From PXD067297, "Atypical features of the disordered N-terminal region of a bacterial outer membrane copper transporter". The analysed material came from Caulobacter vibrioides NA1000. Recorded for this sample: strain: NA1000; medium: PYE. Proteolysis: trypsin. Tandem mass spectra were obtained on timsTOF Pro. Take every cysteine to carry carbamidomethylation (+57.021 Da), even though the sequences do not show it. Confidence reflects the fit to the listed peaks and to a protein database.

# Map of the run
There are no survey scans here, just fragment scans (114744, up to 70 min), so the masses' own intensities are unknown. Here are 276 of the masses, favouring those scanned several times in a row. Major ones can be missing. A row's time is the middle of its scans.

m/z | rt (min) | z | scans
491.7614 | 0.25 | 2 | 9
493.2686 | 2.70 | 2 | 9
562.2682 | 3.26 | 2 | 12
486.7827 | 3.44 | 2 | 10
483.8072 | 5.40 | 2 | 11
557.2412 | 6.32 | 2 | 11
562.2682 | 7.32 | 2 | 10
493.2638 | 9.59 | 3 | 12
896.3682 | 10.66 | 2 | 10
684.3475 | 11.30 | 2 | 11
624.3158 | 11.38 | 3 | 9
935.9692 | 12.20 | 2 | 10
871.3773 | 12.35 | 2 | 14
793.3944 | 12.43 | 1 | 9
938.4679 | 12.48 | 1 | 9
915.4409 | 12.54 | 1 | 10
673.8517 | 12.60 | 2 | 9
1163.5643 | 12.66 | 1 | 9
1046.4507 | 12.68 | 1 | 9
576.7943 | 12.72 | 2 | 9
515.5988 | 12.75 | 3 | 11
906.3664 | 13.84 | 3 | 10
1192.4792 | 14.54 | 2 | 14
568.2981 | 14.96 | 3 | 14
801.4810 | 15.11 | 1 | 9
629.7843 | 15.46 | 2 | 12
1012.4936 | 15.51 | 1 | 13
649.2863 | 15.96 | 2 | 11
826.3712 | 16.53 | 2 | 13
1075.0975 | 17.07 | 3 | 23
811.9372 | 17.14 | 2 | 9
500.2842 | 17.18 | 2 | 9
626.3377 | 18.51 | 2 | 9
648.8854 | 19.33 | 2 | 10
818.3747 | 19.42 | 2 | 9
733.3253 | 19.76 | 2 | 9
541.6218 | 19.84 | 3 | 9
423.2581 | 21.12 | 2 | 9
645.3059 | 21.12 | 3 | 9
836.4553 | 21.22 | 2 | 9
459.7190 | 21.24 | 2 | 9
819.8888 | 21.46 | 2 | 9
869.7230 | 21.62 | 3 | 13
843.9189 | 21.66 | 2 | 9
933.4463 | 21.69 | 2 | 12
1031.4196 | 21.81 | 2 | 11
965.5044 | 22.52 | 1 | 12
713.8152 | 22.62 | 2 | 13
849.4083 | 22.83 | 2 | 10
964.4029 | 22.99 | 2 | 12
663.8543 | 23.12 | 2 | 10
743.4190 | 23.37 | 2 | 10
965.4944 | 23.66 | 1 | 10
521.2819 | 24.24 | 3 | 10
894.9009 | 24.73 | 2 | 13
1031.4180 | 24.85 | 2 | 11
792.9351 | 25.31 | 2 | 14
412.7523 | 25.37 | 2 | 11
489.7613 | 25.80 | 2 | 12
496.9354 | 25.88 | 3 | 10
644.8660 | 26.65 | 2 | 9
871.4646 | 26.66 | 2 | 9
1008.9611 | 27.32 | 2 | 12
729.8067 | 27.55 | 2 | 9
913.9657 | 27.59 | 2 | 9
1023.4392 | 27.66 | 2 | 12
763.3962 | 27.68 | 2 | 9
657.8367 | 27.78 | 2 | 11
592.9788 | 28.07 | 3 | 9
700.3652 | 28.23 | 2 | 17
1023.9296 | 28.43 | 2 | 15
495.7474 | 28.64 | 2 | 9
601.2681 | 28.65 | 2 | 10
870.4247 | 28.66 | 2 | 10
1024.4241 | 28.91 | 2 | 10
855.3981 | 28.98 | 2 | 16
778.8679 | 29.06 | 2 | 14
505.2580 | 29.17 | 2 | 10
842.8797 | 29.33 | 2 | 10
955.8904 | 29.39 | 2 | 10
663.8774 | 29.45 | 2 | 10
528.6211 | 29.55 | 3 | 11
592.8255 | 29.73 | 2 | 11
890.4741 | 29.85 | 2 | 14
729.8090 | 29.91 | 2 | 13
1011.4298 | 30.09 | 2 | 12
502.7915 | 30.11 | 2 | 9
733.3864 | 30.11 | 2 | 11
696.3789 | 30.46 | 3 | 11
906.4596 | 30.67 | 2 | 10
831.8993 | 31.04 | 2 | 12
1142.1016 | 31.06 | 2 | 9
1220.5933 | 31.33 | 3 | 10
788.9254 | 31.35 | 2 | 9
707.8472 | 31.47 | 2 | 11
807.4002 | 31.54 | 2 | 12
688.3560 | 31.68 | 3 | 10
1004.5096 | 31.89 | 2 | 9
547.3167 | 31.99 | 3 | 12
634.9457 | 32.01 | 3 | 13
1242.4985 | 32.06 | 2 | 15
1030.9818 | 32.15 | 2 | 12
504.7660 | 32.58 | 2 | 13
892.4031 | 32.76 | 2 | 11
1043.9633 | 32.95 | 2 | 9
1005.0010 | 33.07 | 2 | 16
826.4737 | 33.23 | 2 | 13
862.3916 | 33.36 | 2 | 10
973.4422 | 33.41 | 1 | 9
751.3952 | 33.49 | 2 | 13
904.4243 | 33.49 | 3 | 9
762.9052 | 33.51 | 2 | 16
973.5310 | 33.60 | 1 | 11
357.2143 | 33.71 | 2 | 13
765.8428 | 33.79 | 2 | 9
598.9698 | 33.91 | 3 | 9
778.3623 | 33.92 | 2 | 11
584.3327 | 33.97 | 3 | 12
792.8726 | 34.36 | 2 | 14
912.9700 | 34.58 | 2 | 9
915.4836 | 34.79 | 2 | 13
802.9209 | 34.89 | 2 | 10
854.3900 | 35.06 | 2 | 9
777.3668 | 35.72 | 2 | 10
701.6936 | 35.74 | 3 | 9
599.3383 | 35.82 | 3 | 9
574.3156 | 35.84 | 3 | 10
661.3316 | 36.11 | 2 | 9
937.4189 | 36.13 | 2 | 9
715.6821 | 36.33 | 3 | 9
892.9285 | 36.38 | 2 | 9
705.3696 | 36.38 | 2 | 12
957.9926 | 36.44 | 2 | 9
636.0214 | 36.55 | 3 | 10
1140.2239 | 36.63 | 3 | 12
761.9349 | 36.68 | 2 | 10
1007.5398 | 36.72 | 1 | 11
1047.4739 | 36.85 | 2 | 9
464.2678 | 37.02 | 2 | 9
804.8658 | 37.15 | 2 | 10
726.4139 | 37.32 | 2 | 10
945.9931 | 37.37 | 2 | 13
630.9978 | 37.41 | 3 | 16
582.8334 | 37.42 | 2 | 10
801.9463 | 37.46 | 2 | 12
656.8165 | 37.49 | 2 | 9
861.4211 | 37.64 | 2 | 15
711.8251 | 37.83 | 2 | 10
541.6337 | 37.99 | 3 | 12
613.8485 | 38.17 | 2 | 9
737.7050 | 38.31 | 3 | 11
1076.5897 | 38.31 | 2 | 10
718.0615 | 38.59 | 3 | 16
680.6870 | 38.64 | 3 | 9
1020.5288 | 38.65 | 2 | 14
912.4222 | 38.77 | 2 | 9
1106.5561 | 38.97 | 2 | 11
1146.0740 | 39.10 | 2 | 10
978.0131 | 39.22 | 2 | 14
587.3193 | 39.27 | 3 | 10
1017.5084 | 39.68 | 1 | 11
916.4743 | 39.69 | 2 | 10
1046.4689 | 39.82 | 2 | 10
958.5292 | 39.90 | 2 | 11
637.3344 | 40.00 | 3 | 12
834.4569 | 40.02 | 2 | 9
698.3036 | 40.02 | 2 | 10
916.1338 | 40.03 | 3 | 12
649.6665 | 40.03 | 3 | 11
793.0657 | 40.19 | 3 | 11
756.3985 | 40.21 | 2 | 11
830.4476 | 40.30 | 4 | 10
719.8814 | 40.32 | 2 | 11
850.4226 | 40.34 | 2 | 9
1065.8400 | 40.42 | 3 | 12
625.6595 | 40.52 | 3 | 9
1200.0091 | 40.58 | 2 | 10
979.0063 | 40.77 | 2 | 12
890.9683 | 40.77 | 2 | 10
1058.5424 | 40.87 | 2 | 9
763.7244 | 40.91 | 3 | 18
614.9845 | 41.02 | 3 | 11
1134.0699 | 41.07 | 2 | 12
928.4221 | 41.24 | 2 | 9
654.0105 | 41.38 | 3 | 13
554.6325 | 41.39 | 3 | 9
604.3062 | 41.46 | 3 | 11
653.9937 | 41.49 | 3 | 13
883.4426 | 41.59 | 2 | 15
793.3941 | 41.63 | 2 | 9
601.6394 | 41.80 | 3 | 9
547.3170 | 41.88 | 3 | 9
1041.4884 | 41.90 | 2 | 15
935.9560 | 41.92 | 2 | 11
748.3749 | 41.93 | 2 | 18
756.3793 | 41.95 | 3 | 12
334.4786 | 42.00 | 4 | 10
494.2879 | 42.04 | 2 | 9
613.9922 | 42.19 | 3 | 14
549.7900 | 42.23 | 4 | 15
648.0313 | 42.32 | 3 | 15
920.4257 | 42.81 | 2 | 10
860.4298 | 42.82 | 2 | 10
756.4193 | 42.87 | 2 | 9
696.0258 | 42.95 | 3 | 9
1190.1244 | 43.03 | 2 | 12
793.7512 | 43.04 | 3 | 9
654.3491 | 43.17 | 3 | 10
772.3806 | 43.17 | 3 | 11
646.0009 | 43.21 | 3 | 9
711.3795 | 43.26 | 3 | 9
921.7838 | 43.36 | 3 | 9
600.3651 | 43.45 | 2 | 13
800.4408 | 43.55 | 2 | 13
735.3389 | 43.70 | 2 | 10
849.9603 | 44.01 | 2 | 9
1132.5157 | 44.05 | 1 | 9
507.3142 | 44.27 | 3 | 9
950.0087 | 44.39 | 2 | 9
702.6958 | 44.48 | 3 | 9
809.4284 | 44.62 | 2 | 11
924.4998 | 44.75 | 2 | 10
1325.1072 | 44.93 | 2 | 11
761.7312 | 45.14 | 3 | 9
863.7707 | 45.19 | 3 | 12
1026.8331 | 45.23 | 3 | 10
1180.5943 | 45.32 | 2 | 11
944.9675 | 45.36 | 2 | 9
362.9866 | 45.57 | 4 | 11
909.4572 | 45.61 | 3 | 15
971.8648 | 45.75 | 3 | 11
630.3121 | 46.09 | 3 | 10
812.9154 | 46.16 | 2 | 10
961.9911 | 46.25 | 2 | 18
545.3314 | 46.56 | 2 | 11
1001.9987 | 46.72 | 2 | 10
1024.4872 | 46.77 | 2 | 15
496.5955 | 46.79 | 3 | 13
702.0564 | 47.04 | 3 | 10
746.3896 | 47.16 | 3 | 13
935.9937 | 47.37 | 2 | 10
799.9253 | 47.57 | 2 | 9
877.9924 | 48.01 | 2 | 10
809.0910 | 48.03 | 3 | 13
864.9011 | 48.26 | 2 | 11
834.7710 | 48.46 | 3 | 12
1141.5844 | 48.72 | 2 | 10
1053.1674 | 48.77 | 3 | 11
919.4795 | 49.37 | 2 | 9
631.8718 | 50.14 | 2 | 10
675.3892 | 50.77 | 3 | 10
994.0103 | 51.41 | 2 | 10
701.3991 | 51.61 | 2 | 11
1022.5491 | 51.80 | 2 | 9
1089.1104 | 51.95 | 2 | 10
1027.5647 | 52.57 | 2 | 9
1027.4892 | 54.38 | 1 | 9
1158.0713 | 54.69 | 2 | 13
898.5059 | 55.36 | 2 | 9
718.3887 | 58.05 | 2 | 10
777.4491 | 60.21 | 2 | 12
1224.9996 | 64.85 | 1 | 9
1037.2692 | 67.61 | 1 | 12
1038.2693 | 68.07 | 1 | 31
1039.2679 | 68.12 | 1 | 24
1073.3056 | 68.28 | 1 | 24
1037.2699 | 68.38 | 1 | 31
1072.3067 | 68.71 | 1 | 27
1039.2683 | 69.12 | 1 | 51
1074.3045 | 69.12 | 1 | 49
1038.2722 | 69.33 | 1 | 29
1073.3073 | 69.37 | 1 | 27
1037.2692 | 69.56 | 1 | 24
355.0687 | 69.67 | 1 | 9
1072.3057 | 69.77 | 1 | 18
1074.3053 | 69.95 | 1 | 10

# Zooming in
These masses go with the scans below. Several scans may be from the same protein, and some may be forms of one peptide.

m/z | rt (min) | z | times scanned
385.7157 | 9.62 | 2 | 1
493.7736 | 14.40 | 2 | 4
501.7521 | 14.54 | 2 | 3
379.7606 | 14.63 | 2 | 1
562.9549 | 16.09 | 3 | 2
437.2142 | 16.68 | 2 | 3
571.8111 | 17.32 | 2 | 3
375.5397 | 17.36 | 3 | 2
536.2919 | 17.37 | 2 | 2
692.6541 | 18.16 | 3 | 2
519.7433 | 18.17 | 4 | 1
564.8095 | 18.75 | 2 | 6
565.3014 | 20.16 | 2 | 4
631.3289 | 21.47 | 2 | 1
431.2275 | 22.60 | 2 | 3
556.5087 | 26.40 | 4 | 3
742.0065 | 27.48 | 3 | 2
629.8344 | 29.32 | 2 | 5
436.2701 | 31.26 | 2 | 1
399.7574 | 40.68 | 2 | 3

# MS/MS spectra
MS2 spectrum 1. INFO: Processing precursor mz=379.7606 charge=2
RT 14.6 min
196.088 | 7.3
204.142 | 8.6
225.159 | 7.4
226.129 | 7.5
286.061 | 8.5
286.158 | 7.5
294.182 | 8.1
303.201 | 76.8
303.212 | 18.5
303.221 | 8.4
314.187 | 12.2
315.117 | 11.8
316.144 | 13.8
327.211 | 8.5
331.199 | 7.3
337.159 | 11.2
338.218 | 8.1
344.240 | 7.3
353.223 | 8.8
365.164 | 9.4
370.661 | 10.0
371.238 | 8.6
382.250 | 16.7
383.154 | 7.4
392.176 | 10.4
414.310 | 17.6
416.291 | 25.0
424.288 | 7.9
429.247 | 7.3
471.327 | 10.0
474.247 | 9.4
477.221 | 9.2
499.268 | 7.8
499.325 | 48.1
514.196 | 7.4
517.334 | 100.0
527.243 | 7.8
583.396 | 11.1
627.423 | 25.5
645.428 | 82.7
Proposed peptides: {"LKTLVGK": "98%"}
Protein: Beta-barrel assembly machine (BAM) protein BamF (bamF, A0A0H3C6G4)
Peak identities:
b2-NH3 225.159
y3 303.201
y4 416.291
y5-H2O 499.325
y5 517.334
y6-H2O 627.423
y6 645.428

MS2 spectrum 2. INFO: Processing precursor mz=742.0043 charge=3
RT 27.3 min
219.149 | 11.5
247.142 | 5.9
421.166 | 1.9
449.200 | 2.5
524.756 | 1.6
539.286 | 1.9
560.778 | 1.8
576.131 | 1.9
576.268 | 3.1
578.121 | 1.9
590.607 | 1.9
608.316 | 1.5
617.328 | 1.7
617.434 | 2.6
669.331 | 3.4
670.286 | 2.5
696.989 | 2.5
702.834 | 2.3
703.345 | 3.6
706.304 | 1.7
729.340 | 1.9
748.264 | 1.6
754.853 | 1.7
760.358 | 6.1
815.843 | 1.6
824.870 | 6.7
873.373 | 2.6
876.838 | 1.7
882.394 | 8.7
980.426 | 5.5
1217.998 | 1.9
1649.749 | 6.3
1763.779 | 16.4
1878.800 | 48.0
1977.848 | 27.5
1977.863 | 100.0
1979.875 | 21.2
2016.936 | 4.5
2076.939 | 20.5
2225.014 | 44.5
Proposed peptides: {"FVVDDEN[Deamidated]GDLAHKDESFASK": "80%"}
Protein: Beta-barrel assembly machine (BAM) protein BamF (bamF, A0A0H3C6G4), if the peptide is right
Peak identities:
a2 219.149
b2 247.142
y9²⁺ 524.756
y5 539.286
b5 576.268
y11-NH3²⁺ 608.316
y13²⁺ 702.834
y14²⁺ 760.358
y15²⁺ 824.870
y16-H2O²⁺ 873.373
y16²⁺ 882.394
y18-H2O²⁺ 980.426
y16 1763.779
y17 1878.800
y18 1977.863
y19 2076.939

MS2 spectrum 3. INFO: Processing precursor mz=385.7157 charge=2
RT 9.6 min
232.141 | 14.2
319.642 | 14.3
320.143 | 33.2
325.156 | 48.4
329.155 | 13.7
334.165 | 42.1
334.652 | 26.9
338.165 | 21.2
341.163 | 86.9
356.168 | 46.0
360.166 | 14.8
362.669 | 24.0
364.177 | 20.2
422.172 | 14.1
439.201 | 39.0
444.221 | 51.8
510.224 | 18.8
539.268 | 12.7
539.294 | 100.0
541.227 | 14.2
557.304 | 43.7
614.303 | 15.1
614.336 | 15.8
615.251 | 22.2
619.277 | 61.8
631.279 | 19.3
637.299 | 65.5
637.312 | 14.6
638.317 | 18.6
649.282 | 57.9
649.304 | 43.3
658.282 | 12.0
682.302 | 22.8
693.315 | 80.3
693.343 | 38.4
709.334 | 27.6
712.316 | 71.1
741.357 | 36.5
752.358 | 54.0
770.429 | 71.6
Proposed peptides: {"GRLPDGR": "90%"}
Protein: Molybdopterin molybdenumtransferase (CCNA_03315, A0A0H3CCZ0)
Peak identities:
y2 232.141
y3-H2O 329.155
y4 444.221
b5 539.294
y5 557.304
precursor 770.429

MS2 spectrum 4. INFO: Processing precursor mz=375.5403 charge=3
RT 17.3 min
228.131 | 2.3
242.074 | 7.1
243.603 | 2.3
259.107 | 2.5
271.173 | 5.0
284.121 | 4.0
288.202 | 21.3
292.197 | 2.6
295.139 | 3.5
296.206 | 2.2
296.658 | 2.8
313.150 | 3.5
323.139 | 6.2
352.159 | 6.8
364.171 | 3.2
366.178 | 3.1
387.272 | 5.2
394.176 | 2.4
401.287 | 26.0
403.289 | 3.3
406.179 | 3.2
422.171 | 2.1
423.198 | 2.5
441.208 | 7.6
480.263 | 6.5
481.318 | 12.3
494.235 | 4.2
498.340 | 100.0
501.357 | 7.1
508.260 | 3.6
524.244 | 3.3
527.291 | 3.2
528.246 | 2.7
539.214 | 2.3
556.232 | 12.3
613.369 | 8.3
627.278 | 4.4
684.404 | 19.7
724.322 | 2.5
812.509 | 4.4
Proposed peptides: {"AGS[Dehydrated]DKADPLIR": "45%", "AGSD[Dehydrated]KADPLIR": "40%"}
Localization is not certain.
Protein: Beta-barrel assembly machine (BAM) protein BamF (bamF, A0A0H3C6G4)
Peak identities, assuming the first:
y2-NH3 271.173
y2 288.202
S[Dehydrated]DK-H2O internal 295.139
S[Dehydrated]DK internal 313.150
y3 401.287
b5-H2O 423.198
b5 441.208
y4-NH3 481.318
b6-H2O 494.235
y4 498.340
y10²⁺ 527.291
y5 613.369
b7 627.278
y6 684.404
b8 724.322
y7 812.509

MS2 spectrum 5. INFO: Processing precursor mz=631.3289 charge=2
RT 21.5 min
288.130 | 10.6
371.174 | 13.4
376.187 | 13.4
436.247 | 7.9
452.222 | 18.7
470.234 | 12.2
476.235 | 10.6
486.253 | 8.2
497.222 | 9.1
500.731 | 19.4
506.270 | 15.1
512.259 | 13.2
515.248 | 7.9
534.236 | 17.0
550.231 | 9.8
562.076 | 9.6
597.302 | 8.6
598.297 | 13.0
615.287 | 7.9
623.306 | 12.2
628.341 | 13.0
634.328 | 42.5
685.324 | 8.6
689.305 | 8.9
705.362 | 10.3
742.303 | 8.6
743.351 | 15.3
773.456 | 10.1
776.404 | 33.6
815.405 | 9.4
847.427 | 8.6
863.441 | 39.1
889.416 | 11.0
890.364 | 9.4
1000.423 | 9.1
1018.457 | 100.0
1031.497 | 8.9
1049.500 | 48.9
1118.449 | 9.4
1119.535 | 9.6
Proposed peptides: {"IVGESAAGAAYPR": "99%"}
Protein: Molybdopterin molybdenumtransferase (CCNA_03315, A0A0H3CCZ0)
Peak identities:
b5 486.253
y4 506.270
y6 634.328
y7 705.362
y8 776.404
y9 863.441
y11-H2O 1031.497
y11 1049.500

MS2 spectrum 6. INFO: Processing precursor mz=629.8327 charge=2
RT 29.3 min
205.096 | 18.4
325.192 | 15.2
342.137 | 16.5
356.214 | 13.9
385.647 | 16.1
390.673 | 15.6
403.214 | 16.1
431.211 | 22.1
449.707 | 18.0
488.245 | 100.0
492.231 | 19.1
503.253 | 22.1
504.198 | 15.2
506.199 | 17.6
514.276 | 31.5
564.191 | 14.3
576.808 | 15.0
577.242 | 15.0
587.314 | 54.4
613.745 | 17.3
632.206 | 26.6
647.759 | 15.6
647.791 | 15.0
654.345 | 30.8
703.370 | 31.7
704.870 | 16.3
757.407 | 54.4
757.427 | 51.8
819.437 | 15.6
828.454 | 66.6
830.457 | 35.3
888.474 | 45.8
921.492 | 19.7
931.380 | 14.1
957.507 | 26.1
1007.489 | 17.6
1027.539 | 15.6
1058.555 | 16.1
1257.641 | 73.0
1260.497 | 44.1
Proposed peptides: {"SLTEAGLVPSER": "99%"}
Protein: Lysine 2,3-aminomutase (CCNA_00753, A0A0H3C4I7)
Peak identities:
b4 431.211
y4 488.245
y5 587.314
b7-H2O 654.345
y7 757.427
y8 828.454
y9 957.507
y10 1058.555

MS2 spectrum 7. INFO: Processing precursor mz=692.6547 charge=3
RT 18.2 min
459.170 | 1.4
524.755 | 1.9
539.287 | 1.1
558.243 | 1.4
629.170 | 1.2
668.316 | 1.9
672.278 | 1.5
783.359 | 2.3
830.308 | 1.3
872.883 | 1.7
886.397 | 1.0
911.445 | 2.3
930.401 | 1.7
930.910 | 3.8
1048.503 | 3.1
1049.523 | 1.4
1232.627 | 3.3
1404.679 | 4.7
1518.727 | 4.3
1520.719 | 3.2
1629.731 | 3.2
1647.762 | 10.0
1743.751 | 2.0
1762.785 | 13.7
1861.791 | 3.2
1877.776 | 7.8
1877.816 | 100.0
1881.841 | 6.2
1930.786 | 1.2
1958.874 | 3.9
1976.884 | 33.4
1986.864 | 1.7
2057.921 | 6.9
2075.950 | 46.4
Proposed peptides: {"VVDDENGDLAHKDESFASK": "99%"}
Protein: Beta-barrel assembly machine (BAM) protein BamF (bamF, A0A0H3C6G4)
Peak identities:
VDDE internal 459.170
y9²⁺ 524.755
y5 539.287
b5 558.243
y6 668.316
b6 672.278
y7 783.359
y16-H2O²⁺ 872.883
b16²⁺ 886.397
y8 911.445
y17-H2O²⁺ 930.401
y17-NH3²⁺ 930.910
y9 1048.503
y11 1232.627
y13 1404.679
y14 1518.727
y15-H2O 1629.731
y15 1647.762
y16 1762.785
y17 1877.816
y18-H2O 1958.874
y18 1976.884
precursor 2075.950

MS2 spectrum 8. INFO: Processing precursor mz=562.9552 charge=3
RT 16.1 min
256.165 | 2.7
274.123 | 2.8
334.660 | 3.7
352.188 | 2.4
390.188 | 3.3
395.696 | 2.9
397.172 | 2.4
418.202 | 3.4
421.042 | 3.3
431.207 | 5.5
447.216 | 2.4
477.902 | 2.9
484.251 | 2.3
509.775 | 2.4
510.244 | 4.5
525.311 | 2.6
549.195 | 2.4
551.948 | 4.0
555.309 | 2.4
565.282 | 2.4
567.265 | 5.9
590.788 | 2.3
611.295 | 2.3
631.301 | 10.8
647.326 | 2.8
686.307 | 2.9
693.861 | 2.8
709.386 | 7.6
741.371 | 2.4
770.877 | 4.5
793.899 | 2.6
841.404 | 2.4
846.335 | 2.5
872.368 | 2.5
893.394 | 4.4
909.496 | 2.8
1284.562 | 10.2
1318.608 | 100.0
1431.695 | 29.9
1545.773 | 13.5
Proposed peptides: {"AALIGQNAASGRSEGER": "60%", "AALLGQNAASGRSEGER": "30%"}
I/L variants: identical fragment masses.
Protein: Beta-barrel assembly machine (BAM) protein BamF (bamF, A0A0H3C6G4)
Peak identities, assuming the first:
b3 256.165
y7²⁺ 395.696
y14³⁺ 477.902
y10²⁺ 510.244
y11²⁺ 567.265
y12²⁺ 631.301
y13 1318.608
y14 1431.695

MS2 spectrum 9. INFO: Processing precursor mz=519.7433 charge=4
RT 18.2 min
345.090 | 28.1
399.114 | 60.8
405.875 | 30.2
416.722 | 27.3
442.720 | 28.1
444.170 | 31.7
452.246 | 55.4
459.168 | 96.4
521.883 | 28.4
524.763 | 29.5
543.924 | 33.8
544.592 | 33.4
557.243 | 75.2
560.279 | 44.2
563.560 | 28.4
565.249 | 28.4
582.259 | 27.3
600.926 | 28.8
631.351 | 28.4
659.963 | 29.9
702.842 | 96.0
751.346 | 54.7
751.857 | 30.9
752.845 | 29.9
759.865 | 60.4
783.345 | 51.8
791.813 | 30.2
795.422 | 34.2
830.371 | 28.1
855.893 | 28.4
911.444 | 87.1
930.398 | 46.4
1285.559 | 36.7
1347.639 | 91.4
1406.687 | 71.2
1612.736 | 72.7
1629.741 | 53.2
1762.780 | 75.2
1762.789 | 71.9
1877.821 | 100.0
Same neutral mass as scan 7, at another charge and at about the same time. The peaks in common include that scan's y7, y8, y9²⁺, y16 and y17.
Proposed peptides: {"VVDDENGDLAHKDESFASK": "99%"}
Protein: Beta-barrel assembly machine (BAM) protein BamF (bamF, A0A0H3C6G4)
Peak identities:
y4 452.246
y9²⁺ 524.763
y10²⁺ 560.279
y13²⁺ 702.842
y14-NH3²⁺ 751.346
y14²⁺ 759.865
y7 783.345
y8 911.444
y17-H2O²⁺ 930.398
y12 1347.639
y15-H2O 1629.741
y16 1762.789
y17 1877.821

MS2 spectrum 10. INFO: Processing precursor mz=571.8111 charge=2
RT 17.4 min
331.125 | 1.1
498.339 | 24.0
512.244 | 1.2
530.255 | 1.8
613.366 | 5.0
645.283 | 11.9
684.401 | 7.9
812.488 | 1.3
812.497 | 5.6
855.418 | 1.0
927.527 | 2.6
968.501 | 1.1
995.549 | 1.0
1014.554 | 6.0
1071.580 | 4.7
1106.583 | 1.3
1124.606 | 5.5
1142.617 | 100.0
Proposed peptides: {"AGSDKADPLIR": "99%"}
Protein: Beta-barrel assembly machine (BAM) protein BamF (bamF, A0A0H3C6G4)
Peak identities:
b4 331.125
y4 498.339
b6-H2O 512.244
b6 530.255
y5 613.366
b7 645.283
y6 684.401
y7 812.497
b9 855.418
y8 927.527
b10 968.501
y9 1014.554
y10 1071.580
precursor 1142.617

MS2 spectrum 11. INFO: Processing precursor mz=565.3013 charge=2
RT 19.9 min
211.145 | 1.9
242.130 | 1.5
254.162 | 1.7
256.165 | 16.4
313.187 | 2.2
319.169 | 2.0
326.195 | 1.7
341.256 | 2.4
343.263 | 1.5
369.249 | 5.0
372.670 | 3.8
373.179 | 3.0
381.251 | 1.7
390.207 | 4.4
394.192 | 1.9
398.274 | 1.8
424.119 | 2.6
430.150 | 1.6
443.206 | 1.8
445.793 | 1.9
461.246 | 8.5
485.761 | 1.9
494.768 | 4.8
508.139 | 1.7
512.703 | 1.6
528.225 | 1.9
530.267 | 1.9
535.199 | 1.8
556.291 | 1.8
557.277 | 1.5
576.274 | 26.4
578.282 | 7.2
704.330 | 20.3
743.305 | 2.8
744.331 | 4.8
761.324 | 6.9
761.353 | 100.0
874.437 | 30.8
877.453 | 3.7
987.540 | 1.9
Proposed peptides: {"AALIGQN[Deamidated]AASGR": "75%", "AALLGQN[Deamidated]AASGR": "20%"}
I/L variants: identical fragment masses.
Protein: Beta-barrel assembly machine (BAM) protein BamF (bamF, A0A0H3C6G4)
Peak identities, assuming the first:
b3 256.165
y3 319.169
a4 341.256
b4 369.249
y8-NH3²⁺ 372.670
y4-NH3 373.179
y4 390.207
y5 461.246
precursor-H2O²⁺ 556.291
y6 576.274
y7 704.330
y8-NH3 744.331
y8 761.353
y9 874.437

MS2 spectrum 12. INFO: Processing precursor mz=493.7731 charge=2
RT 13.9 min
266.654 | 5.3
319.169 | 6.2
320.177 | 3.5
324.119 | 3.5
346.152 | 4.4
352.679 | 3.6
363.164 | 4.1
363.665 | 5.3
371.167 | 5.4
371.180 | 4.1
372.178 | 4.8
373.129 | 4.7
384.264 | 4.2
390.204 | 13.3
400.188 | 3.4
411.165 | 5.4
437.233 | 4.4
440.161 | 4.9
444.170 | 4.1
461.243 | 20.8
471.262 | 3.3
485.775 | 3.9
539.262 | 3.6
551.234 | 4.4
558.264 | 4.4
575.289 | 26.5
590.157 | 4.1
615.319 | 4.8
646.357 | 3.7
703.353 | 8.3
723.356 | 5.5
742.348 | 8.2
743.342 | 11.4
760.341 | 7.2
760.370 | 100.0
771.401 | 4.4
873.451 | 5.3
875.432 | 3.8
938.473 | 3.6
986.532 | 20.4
Proposed peptides: {"LIGQNAASGR": "75%", "LLGQNAASGR": "20%"}
I/L variants: identical fragment masses.
Protein: Beta-barrel assembly machine (BAM) protein BamF (bamF, A0A0H3C6G4)
Peak identities, assuming the first:
y3 319.169
GQNA internal 371.167
y8-NH3²⁺ 372.178
y4 390.204
y9²⁺ 437.233
y5 461.243
y6-NH3 558.264
y6 575.289
y7 703.353
y8-H2O 742.348
y8-NH3 743.342
y8 760.370
y9 873.451
precursor 986.532

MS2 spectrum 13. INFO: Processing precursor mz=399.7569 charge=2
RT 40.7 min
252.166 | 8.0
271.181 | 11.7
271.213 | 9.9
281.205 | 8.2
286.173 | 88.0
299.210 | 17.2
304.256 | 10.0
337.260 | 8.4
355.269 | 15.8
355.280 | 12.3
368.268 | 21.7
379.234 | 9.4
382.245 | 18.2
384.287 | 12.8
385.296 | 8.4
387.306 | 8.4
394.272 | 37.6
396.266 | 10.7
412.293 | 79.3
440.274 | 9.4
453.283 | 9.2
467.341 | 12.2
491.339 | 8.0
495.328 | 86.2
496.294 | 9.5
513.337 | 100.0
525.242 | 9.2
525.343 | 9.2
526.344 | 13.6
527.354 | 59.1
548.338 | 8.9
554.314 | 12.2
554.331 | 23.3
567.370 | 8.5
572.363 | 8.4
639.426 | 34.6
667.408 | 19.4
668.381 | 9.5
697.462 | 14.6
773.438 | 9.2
Proposed peptides: {"TGIKLPGL": "90%"}
Protein: Beta-barrel assembly machine (BAM) protein BamF (bamF, A0A0H3C6G4)
Peak identities:
y3 286.173
IKL internal 355.269
b4-H2O 382.245
GIKL internal 412.293
b5-H2O 495.328
b5 513.337
y5 527.354
b7 667.408
y7 697.462

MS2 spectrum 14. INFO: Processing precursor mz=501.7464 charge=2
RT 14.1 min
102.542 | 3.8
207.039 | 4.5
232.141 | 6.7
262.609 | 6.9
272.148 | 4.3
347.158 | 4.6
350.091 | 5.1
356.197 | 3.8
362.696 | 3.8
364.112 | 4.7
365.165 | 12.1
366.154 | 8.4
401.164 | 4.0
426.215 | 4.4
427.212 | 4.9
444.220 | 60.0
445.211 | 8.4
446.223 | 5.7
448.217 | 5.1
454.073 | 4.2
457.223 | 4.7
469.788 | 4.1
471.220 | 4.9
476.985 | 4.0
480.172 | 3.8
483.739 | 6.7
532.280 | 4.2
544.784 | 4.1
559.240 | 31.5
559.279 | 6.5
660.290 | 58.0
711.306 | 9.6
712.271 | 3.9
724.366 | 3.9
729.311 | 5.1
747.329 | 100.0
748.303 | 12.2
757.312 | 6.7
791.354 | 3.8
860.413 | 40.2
Proposed peptides: {"AALSTDPDGR": "99%"}
Protein: Molybdopterin molybdenumtransferase (CCNA_03315, A0A0H3CCZ0)
Peak identities:
y2 232.141
y7-H2O²⁺ 365.165
STDP internal 401.164
y4-H2O 426.215
y4 444.220
y9-H2O²⁺ 457.223
y5 559.240
b6 559.279
y6 660.290
y7-H2O 729.311
y7 747.329
y8 860.413

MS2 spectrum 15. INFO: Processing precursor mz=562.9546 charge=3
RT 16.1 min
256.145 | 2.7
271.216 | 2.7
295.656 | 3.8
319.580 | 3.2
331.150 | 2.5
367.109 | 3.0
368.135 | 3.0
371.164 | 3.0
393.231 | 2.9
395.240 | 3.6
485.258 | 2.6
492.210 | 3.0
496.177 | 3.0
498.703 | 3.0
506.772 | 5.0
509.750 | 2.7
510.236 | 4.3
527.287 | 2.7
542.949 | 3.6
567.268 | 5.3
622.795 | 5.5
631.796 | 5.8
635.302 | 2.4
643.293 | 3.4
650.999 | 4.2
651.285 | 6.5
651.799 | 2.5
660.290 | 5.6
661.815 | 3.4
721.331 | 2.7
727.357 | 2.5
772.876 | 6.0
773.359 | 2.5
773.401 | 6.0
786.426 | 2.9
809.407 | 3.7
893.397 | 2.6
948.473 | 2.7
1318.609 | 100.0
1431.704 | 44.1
Proposed peptides: {"AALIGQNAASGRSEGER": "40%", "AALLGQNAASGRSEGER": "20%"}
I/L variants: identical fragment masses.
Protein: Beta-barrel assembly machine (BAM) protein BamF (bamF, A0A0H3C6G4), if the peptide is right
Peak identities, assuming the first:
y11²⁺ 567.268
y12-NH3²⁺ 622.795
y13-NH3²⁺ 651.285
y7-NH3 773.359
y13 1318.609
y14 1431.704

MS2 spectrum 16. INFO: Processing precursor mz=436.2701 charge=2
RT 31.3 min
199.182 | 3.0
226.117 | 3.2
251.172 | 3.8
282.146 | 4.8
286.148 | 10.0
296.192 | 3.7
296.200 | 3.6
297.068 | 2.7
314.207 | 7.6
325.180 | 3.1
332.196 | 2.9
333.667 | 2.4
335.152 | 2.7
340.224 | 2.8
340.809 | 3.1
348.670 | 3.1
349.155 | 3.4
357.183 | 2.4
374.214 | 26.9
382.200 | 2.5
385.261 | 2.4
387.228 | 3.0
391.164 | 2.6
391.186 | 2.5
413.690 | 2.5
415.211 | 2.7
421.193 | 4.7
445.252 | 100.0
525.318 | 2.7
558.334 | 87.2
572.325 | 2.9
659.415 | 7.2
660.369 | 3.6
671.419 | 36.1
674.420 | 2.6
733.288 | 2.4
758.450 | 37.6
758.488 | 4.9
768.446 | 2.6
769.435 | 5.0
Proposed peptides: {"LSLIAAAGR": "99%"}
Protein: Molybdopterin molybdenumtransferase (CCNA_03315, A0A0H3CCZ0)
Peak identities:
y3-NH3 286.148
b3 314.207
y4-NH3 357.183
y4 374.214
y5 445.252
y6 558.334
y7 671.419
y8 758.450

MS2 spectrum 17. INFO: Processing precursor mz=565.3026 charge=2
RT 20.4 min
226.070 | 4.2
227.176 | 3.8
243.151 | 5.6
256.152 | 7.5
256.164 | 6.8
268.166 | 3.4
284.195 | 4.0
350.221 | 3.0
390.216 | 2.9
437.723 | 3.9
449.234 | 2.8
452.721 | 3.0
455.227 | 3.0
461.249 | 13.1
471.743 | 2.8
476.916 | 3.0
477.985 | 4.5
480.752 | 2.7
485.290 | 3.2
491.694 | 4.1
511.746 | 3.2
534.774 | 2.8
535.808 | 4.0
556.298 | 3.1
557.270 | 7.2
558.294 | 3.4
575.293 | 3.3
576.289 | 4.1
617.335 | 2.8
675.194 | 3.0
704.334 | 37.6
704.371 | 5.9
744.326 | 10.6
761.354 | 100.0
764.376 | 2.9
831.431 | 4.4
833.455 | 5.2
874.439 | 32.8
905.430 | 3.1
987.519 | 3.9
Proposed peptides: {"AALIGQ[Deamidated]NAASGR": "65%", "AALLGQ[Deamidated]NAASGR": "20%", "AALIGQN[Deamidated]AASGR": "15%"}
Protein: Beta-barrel assembly machine (BAM) protein BamF (bamF, A0A0H3C6G4)
Peak identities, assuming the first:
LI internal 227.176
b3 256.164
LIG internal 284.195
y4 390.216
y9²⁺ 437.723
y5 461.249
precursor-H2O²⁺ 556.298
y6-H2O 557.270
y6 575.293
y7 704.334
y8-NH3 744.326
y8 761.354
y9 874.439
y10 987.519

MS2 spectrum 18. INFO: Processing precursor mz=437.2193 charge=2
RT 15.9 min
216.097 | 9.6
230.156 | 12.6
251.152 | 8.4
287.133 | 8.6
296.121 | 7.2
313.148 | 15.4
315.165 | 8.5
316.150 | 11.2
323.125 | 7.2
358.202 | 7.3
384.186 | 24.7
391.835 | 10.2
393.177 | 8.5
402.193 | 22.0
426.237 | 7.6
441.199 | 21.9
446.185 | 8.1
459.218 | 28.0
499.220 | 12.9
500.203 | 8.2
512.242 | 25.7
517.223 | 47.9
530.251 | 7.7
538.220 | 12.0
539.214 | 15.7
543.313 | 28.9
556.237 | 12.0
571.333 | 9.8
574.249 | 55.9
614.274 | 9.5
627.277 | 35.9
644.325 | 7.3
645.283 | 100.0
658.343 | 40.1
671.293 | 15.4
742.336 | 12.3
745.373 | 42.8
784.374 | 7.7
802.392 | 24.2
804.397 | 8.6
Relative to scan 10, the neutral mass is about 269.18 Da lighter. Shared peaks include that scan's b6 and b7. Shifted by that mass: that scan's y7 to 543.313 (y5 here), y8 to 658.343 (y6 here), y9 to 745.373 (y7 here), y10 to 802.392 (y8 here).
Proposed peptides: {"AGSDKADPL": "99%"}
Protein: Beta-barrel assembly machine (BAM) protein BamF (bamF, A0A0H3C6G4)
Peak identities:
b3 216.097
DKA internal 315.165
b5 459.218
b6-H2O 512.242
b6 530.251
y5 543.313
b7-H2O 627.277
b7 645.283
y6 658.343
b8 742.336
y7 745.373
y8-H2O 784.374
y8 802.392

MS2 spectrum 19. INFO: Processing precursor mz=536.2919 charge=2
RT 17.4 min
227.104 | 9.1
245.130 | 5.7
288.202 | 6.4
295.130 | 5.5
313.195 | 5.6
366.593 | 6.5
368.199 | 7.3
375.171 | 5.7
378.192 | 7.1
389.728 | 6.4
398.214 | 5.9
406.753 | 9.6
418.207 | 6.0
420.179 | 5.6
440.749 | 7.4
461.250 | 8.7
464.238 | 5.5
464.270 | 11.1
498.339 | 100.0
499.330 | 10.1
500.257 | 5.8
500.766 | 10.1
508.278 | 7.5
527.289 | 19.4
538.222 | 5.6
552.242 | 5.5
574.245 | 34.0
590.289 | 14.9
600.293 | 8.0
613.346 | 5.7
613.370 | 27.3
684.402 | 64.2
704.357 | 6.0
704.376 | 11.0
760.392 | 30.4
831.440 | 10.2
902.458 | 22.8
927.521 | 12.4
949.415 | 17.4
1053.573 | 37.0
Against scan 10, the neutral mass is about 71.04 Da lighter. The peaks in common include that scan's y4, y5, y6 and y8. Moved by the same mass: scan 10's b7 to 574.245 (b6 here).
Proposed peptides: {"GSDKADPLIR": "99%"}
Protein: Beta-barrel assembly machine (BAM) protein BamF (bamF, A0A0H3C6G4)
Peak identities:
y2 288.202
y7²⁺ 406.753
y8²⁺ 464.270
y4 498.339
precursor-H2O²⁺ 527.289
b6 574.245
y5 613.370
y6 684.402
y8 927.521

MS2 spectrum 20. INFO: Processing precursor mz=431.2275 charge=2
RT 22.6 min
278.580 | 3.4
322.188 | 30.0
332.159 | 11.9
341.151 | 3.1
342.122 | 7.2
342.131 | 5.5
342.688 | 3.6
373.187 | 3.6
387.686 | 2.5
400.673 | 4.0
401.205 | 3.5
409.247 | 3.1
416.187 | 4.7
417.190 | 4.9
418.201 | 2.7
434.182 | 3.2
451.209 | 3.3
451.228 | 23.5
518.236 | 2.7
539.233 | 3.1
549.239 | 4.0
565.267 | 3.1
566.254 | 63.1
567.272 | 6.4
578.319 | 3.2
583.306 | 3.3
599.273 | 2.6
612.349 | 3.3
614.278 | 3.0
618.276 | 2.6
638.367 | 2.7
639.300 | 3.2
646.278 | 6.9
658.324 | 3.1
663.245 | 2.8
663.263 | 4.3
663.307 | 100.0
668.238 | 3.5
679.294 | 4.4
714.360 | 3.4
Proposed peptides: {"VVPDEFR": "98%"}
Protein: Beta-barrel assembly machine (BAM) protein BamF (bamF, A0A0H3C6G4)
Peak identities:
y2 322.188
y5²⁺ 332.159
PDE internal 342.131
y3 451.228
y4 566.254
y5-NH3 646.278
y5 663.307

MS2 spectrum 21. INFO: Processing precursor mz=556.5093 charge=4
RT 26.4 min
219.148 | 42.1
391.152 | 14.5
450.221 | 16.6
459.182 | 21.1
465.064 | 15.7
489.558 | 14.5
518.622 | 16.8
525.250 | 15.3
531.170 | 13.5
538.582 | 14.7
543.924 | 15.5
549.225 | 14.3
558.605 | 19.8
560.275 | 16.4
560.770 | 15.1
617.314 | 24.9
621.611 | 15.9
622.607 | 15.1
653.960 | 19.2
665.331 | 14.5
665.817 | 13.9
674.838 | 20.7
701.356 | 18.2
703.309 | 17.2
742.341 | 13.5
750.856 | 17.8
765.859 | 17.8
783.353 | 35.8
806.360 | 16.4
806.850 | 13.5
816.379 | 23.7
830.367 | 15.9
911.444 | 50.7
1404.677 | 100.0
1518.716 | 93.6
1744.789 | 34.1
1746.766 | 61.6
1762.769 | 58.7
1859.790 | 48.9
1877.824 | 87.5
Relative to scan 9, the neutral mass is about 147.06 Da heavier. The peaks in common include that scan's y7, y8, y10²⁺, y16 and y17.
Proposed peptides: {"FVVDDENGDLAHKDESFASK": "90%"}
Protein: Beta-barrel assembly machine (BAM) protein BamF (bamF, A0A0H3C6G4)
Peak identities:
a2 219.148
y10²⁺ 560.275
y12-H2O²⁺ 665.331
y12-NH3²⁺ 665.817
y14-H2O²⁺ 750.856
y7 783.353
y8 911.444
y13 1404.677
y14 1518.716
y16-H2O 1744.789
y16 1762.769
y17-H2O 1859.790
y17 1877.824

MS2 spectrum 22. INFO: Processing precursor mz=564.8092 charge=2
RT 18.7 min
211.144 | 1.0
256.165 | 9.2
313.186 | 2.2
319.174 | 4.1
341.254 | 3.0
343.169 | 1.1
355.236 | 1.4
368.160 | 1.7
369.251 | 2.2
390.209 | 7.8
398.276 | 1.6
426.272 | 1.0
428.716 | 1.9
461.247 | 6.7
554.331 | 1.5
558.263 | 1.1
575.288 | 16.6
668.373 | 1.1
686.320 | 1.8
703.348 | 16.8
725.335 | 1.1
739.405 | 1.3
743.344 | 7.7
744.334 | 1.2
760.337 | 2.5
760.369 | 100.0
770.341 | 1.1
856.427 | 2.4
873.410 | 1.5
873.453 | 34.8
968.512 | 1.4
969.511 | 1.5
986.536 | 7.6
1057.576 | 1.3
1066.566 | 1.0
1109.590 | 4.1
Proposed peptides: {"AALIGQNAASGR": "65%", "AALLGQNAASGR": "30%"}
I/L variants: identical fragment masses.
Protein: Beta-barrel assembly machine (BAM) protein BamF (bamF, A0A0H3C6G4)
Peak identities, assuming the first:
b3 256.165
y3 319.174
a4 341.254
y7-H2O²⁺ 343.169
ALIG internal 355.236
b4 369.251
y4 390.209
a5 398.276
b5 426.272
y9-NH3²⁺ 428.716
y5 461.247
b6 554.331
y6-NH3 558.263
y6 575.288
b7 668.373
y7-NH3 686.320
y7 703.348
b8 739.405
y8-NH3 743.344
y8 760.369
y9-NH3 856.427
y9 873.453
y10-NH3 969.511
y10 986.536
y11 1057.576

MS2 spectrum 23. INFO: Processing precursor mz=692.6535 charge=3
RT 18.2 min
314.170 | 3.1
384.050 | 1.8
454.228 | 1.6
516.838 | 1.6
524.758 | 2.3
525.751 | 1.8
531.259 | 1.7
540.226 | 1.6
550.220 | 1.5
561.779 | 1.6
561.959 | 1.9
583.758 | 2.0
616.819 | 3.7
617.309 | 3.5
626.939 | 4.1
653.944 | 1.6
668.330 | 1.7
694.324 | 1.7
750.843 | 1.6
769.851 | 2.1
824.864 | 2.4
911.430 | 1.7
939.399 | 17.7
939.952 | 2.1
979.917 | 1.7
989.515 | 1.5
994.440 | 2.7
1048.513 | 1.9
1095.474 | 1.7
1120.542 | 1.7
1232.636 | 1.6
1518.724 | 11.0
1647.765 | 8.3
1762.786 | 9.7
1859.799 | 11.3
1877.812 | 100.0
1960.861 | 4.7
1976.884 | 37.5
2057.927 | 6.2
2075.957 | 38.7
The same precursor as scan 7 and at about the same time. Recurring here: scan 7's y9, y9²⁺, y11, y14, y15, y16, y17 and y18.
Proposed peptides: {"VVDDENGDLAHKDESFASK": "99%"}
Protein: Beta-barrel assembly machine (BAM) protein BamF (bamF, A0A0H3C6G4)
Peak identities:
b3 314.170
y9²⁺ 524.758
b5-H2O 540.226
y11²⁺ 616.819
y6 668.330
y13-NH3²⁺ 694.324
y14-H2O²⁺ 750.843
y8 911.430
y17²⁺ 939.399
y9 1048.513
y11 1232.636
y14 1518.724
y15 1647.765
y16 1762.786
y17-H2O 1859.799
y17 1877.812
y18 1976.884
precursor 2075.957

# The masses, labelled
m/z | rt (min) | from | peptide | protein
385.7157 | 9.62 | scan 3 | GRLPDGR | Molybdopterin molybdenumtransferase (A0A0H3CCZ0)
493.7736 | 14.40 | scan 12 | LIGQNAASGR (I or L uncertain) | bamF
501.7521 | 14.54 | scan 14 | AALSTDPDGR | Molybdopterin molybdenumtransferase (A0A0H3CCZ0)
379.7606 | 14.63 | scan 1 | LKTLVGK | bamF
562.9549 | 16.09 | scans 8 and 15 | AALIGQNAASGRSEGER (I or L uncertain) | bamF
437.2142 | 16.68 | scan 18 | AGSDKADPL | bamF
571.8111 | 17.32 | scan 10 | AGSDKADPLIR | bamF
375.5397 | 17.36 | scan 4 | AGS[Dehydrated]DKADPLIR (site uncertain) | bamF
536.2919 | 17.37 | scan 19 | GSDKADPLIR | bamF
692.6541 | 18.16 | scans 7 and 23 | VVDDENGDLAHKDESFASK | bamF
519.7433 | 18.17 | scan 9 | VVDDENGDLAHKDESFASK | bamF
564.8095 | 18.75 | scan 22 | AALIGQNAASGR (I or L uncertain) | bamF
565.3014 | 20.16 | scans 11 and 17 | AALIGQN[Deamidated]AASGR (I or L uncertain) | bamF
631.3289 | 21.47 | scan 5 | IVGESAAGAAYPR | Molybdopterin molybdenumtransferase (A0A0H3CCZ0)
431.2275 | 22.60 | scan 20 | VVPDEFR | bamF
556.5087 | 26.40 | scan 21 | FVVDDENGDLAHKDESFASK | bamF
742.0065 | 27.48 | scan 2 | FVVDDEN[Deamidated]GDLAHKDESFASK (uncertain) | bamF, if the peptide is right
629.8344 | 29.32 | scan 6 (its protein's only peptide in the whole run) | SLTEAGLVPSER | Lysine 2,3-aminomutase (A0A0H3C4I7) (rests on one peptide)
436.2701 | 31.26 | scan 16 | LSLIAAAGR | Molybdopterin molybdenumtransferase (A0A0H3CCZ0)
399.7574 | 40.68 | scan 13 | TGIKLPGL | bamF

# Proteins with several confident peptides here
- Scans 1, 4, 7, 8, 9, 10, 11, 12, 13, 17, 18, 19, 20, 21, 22 and 23: 11 peptides of Beta-barrel assembly machine (BAM) protein BamF (bamF, A0A0H3C6G4). These scans cover residues 35-41, 77-93, 99-129, 165-171 and 182-189 of its 189 residues. Scans 2 and 15 may belong here too.
- Scans 3, 5, 14 and 16: 4 peptides of Molybdopterin molybdenumtransferase (CCNA_03315, A0A0H3CCZ0). These scans cover residues 79-91, 164-172, 289-295 and 352-361 of its 408 residues.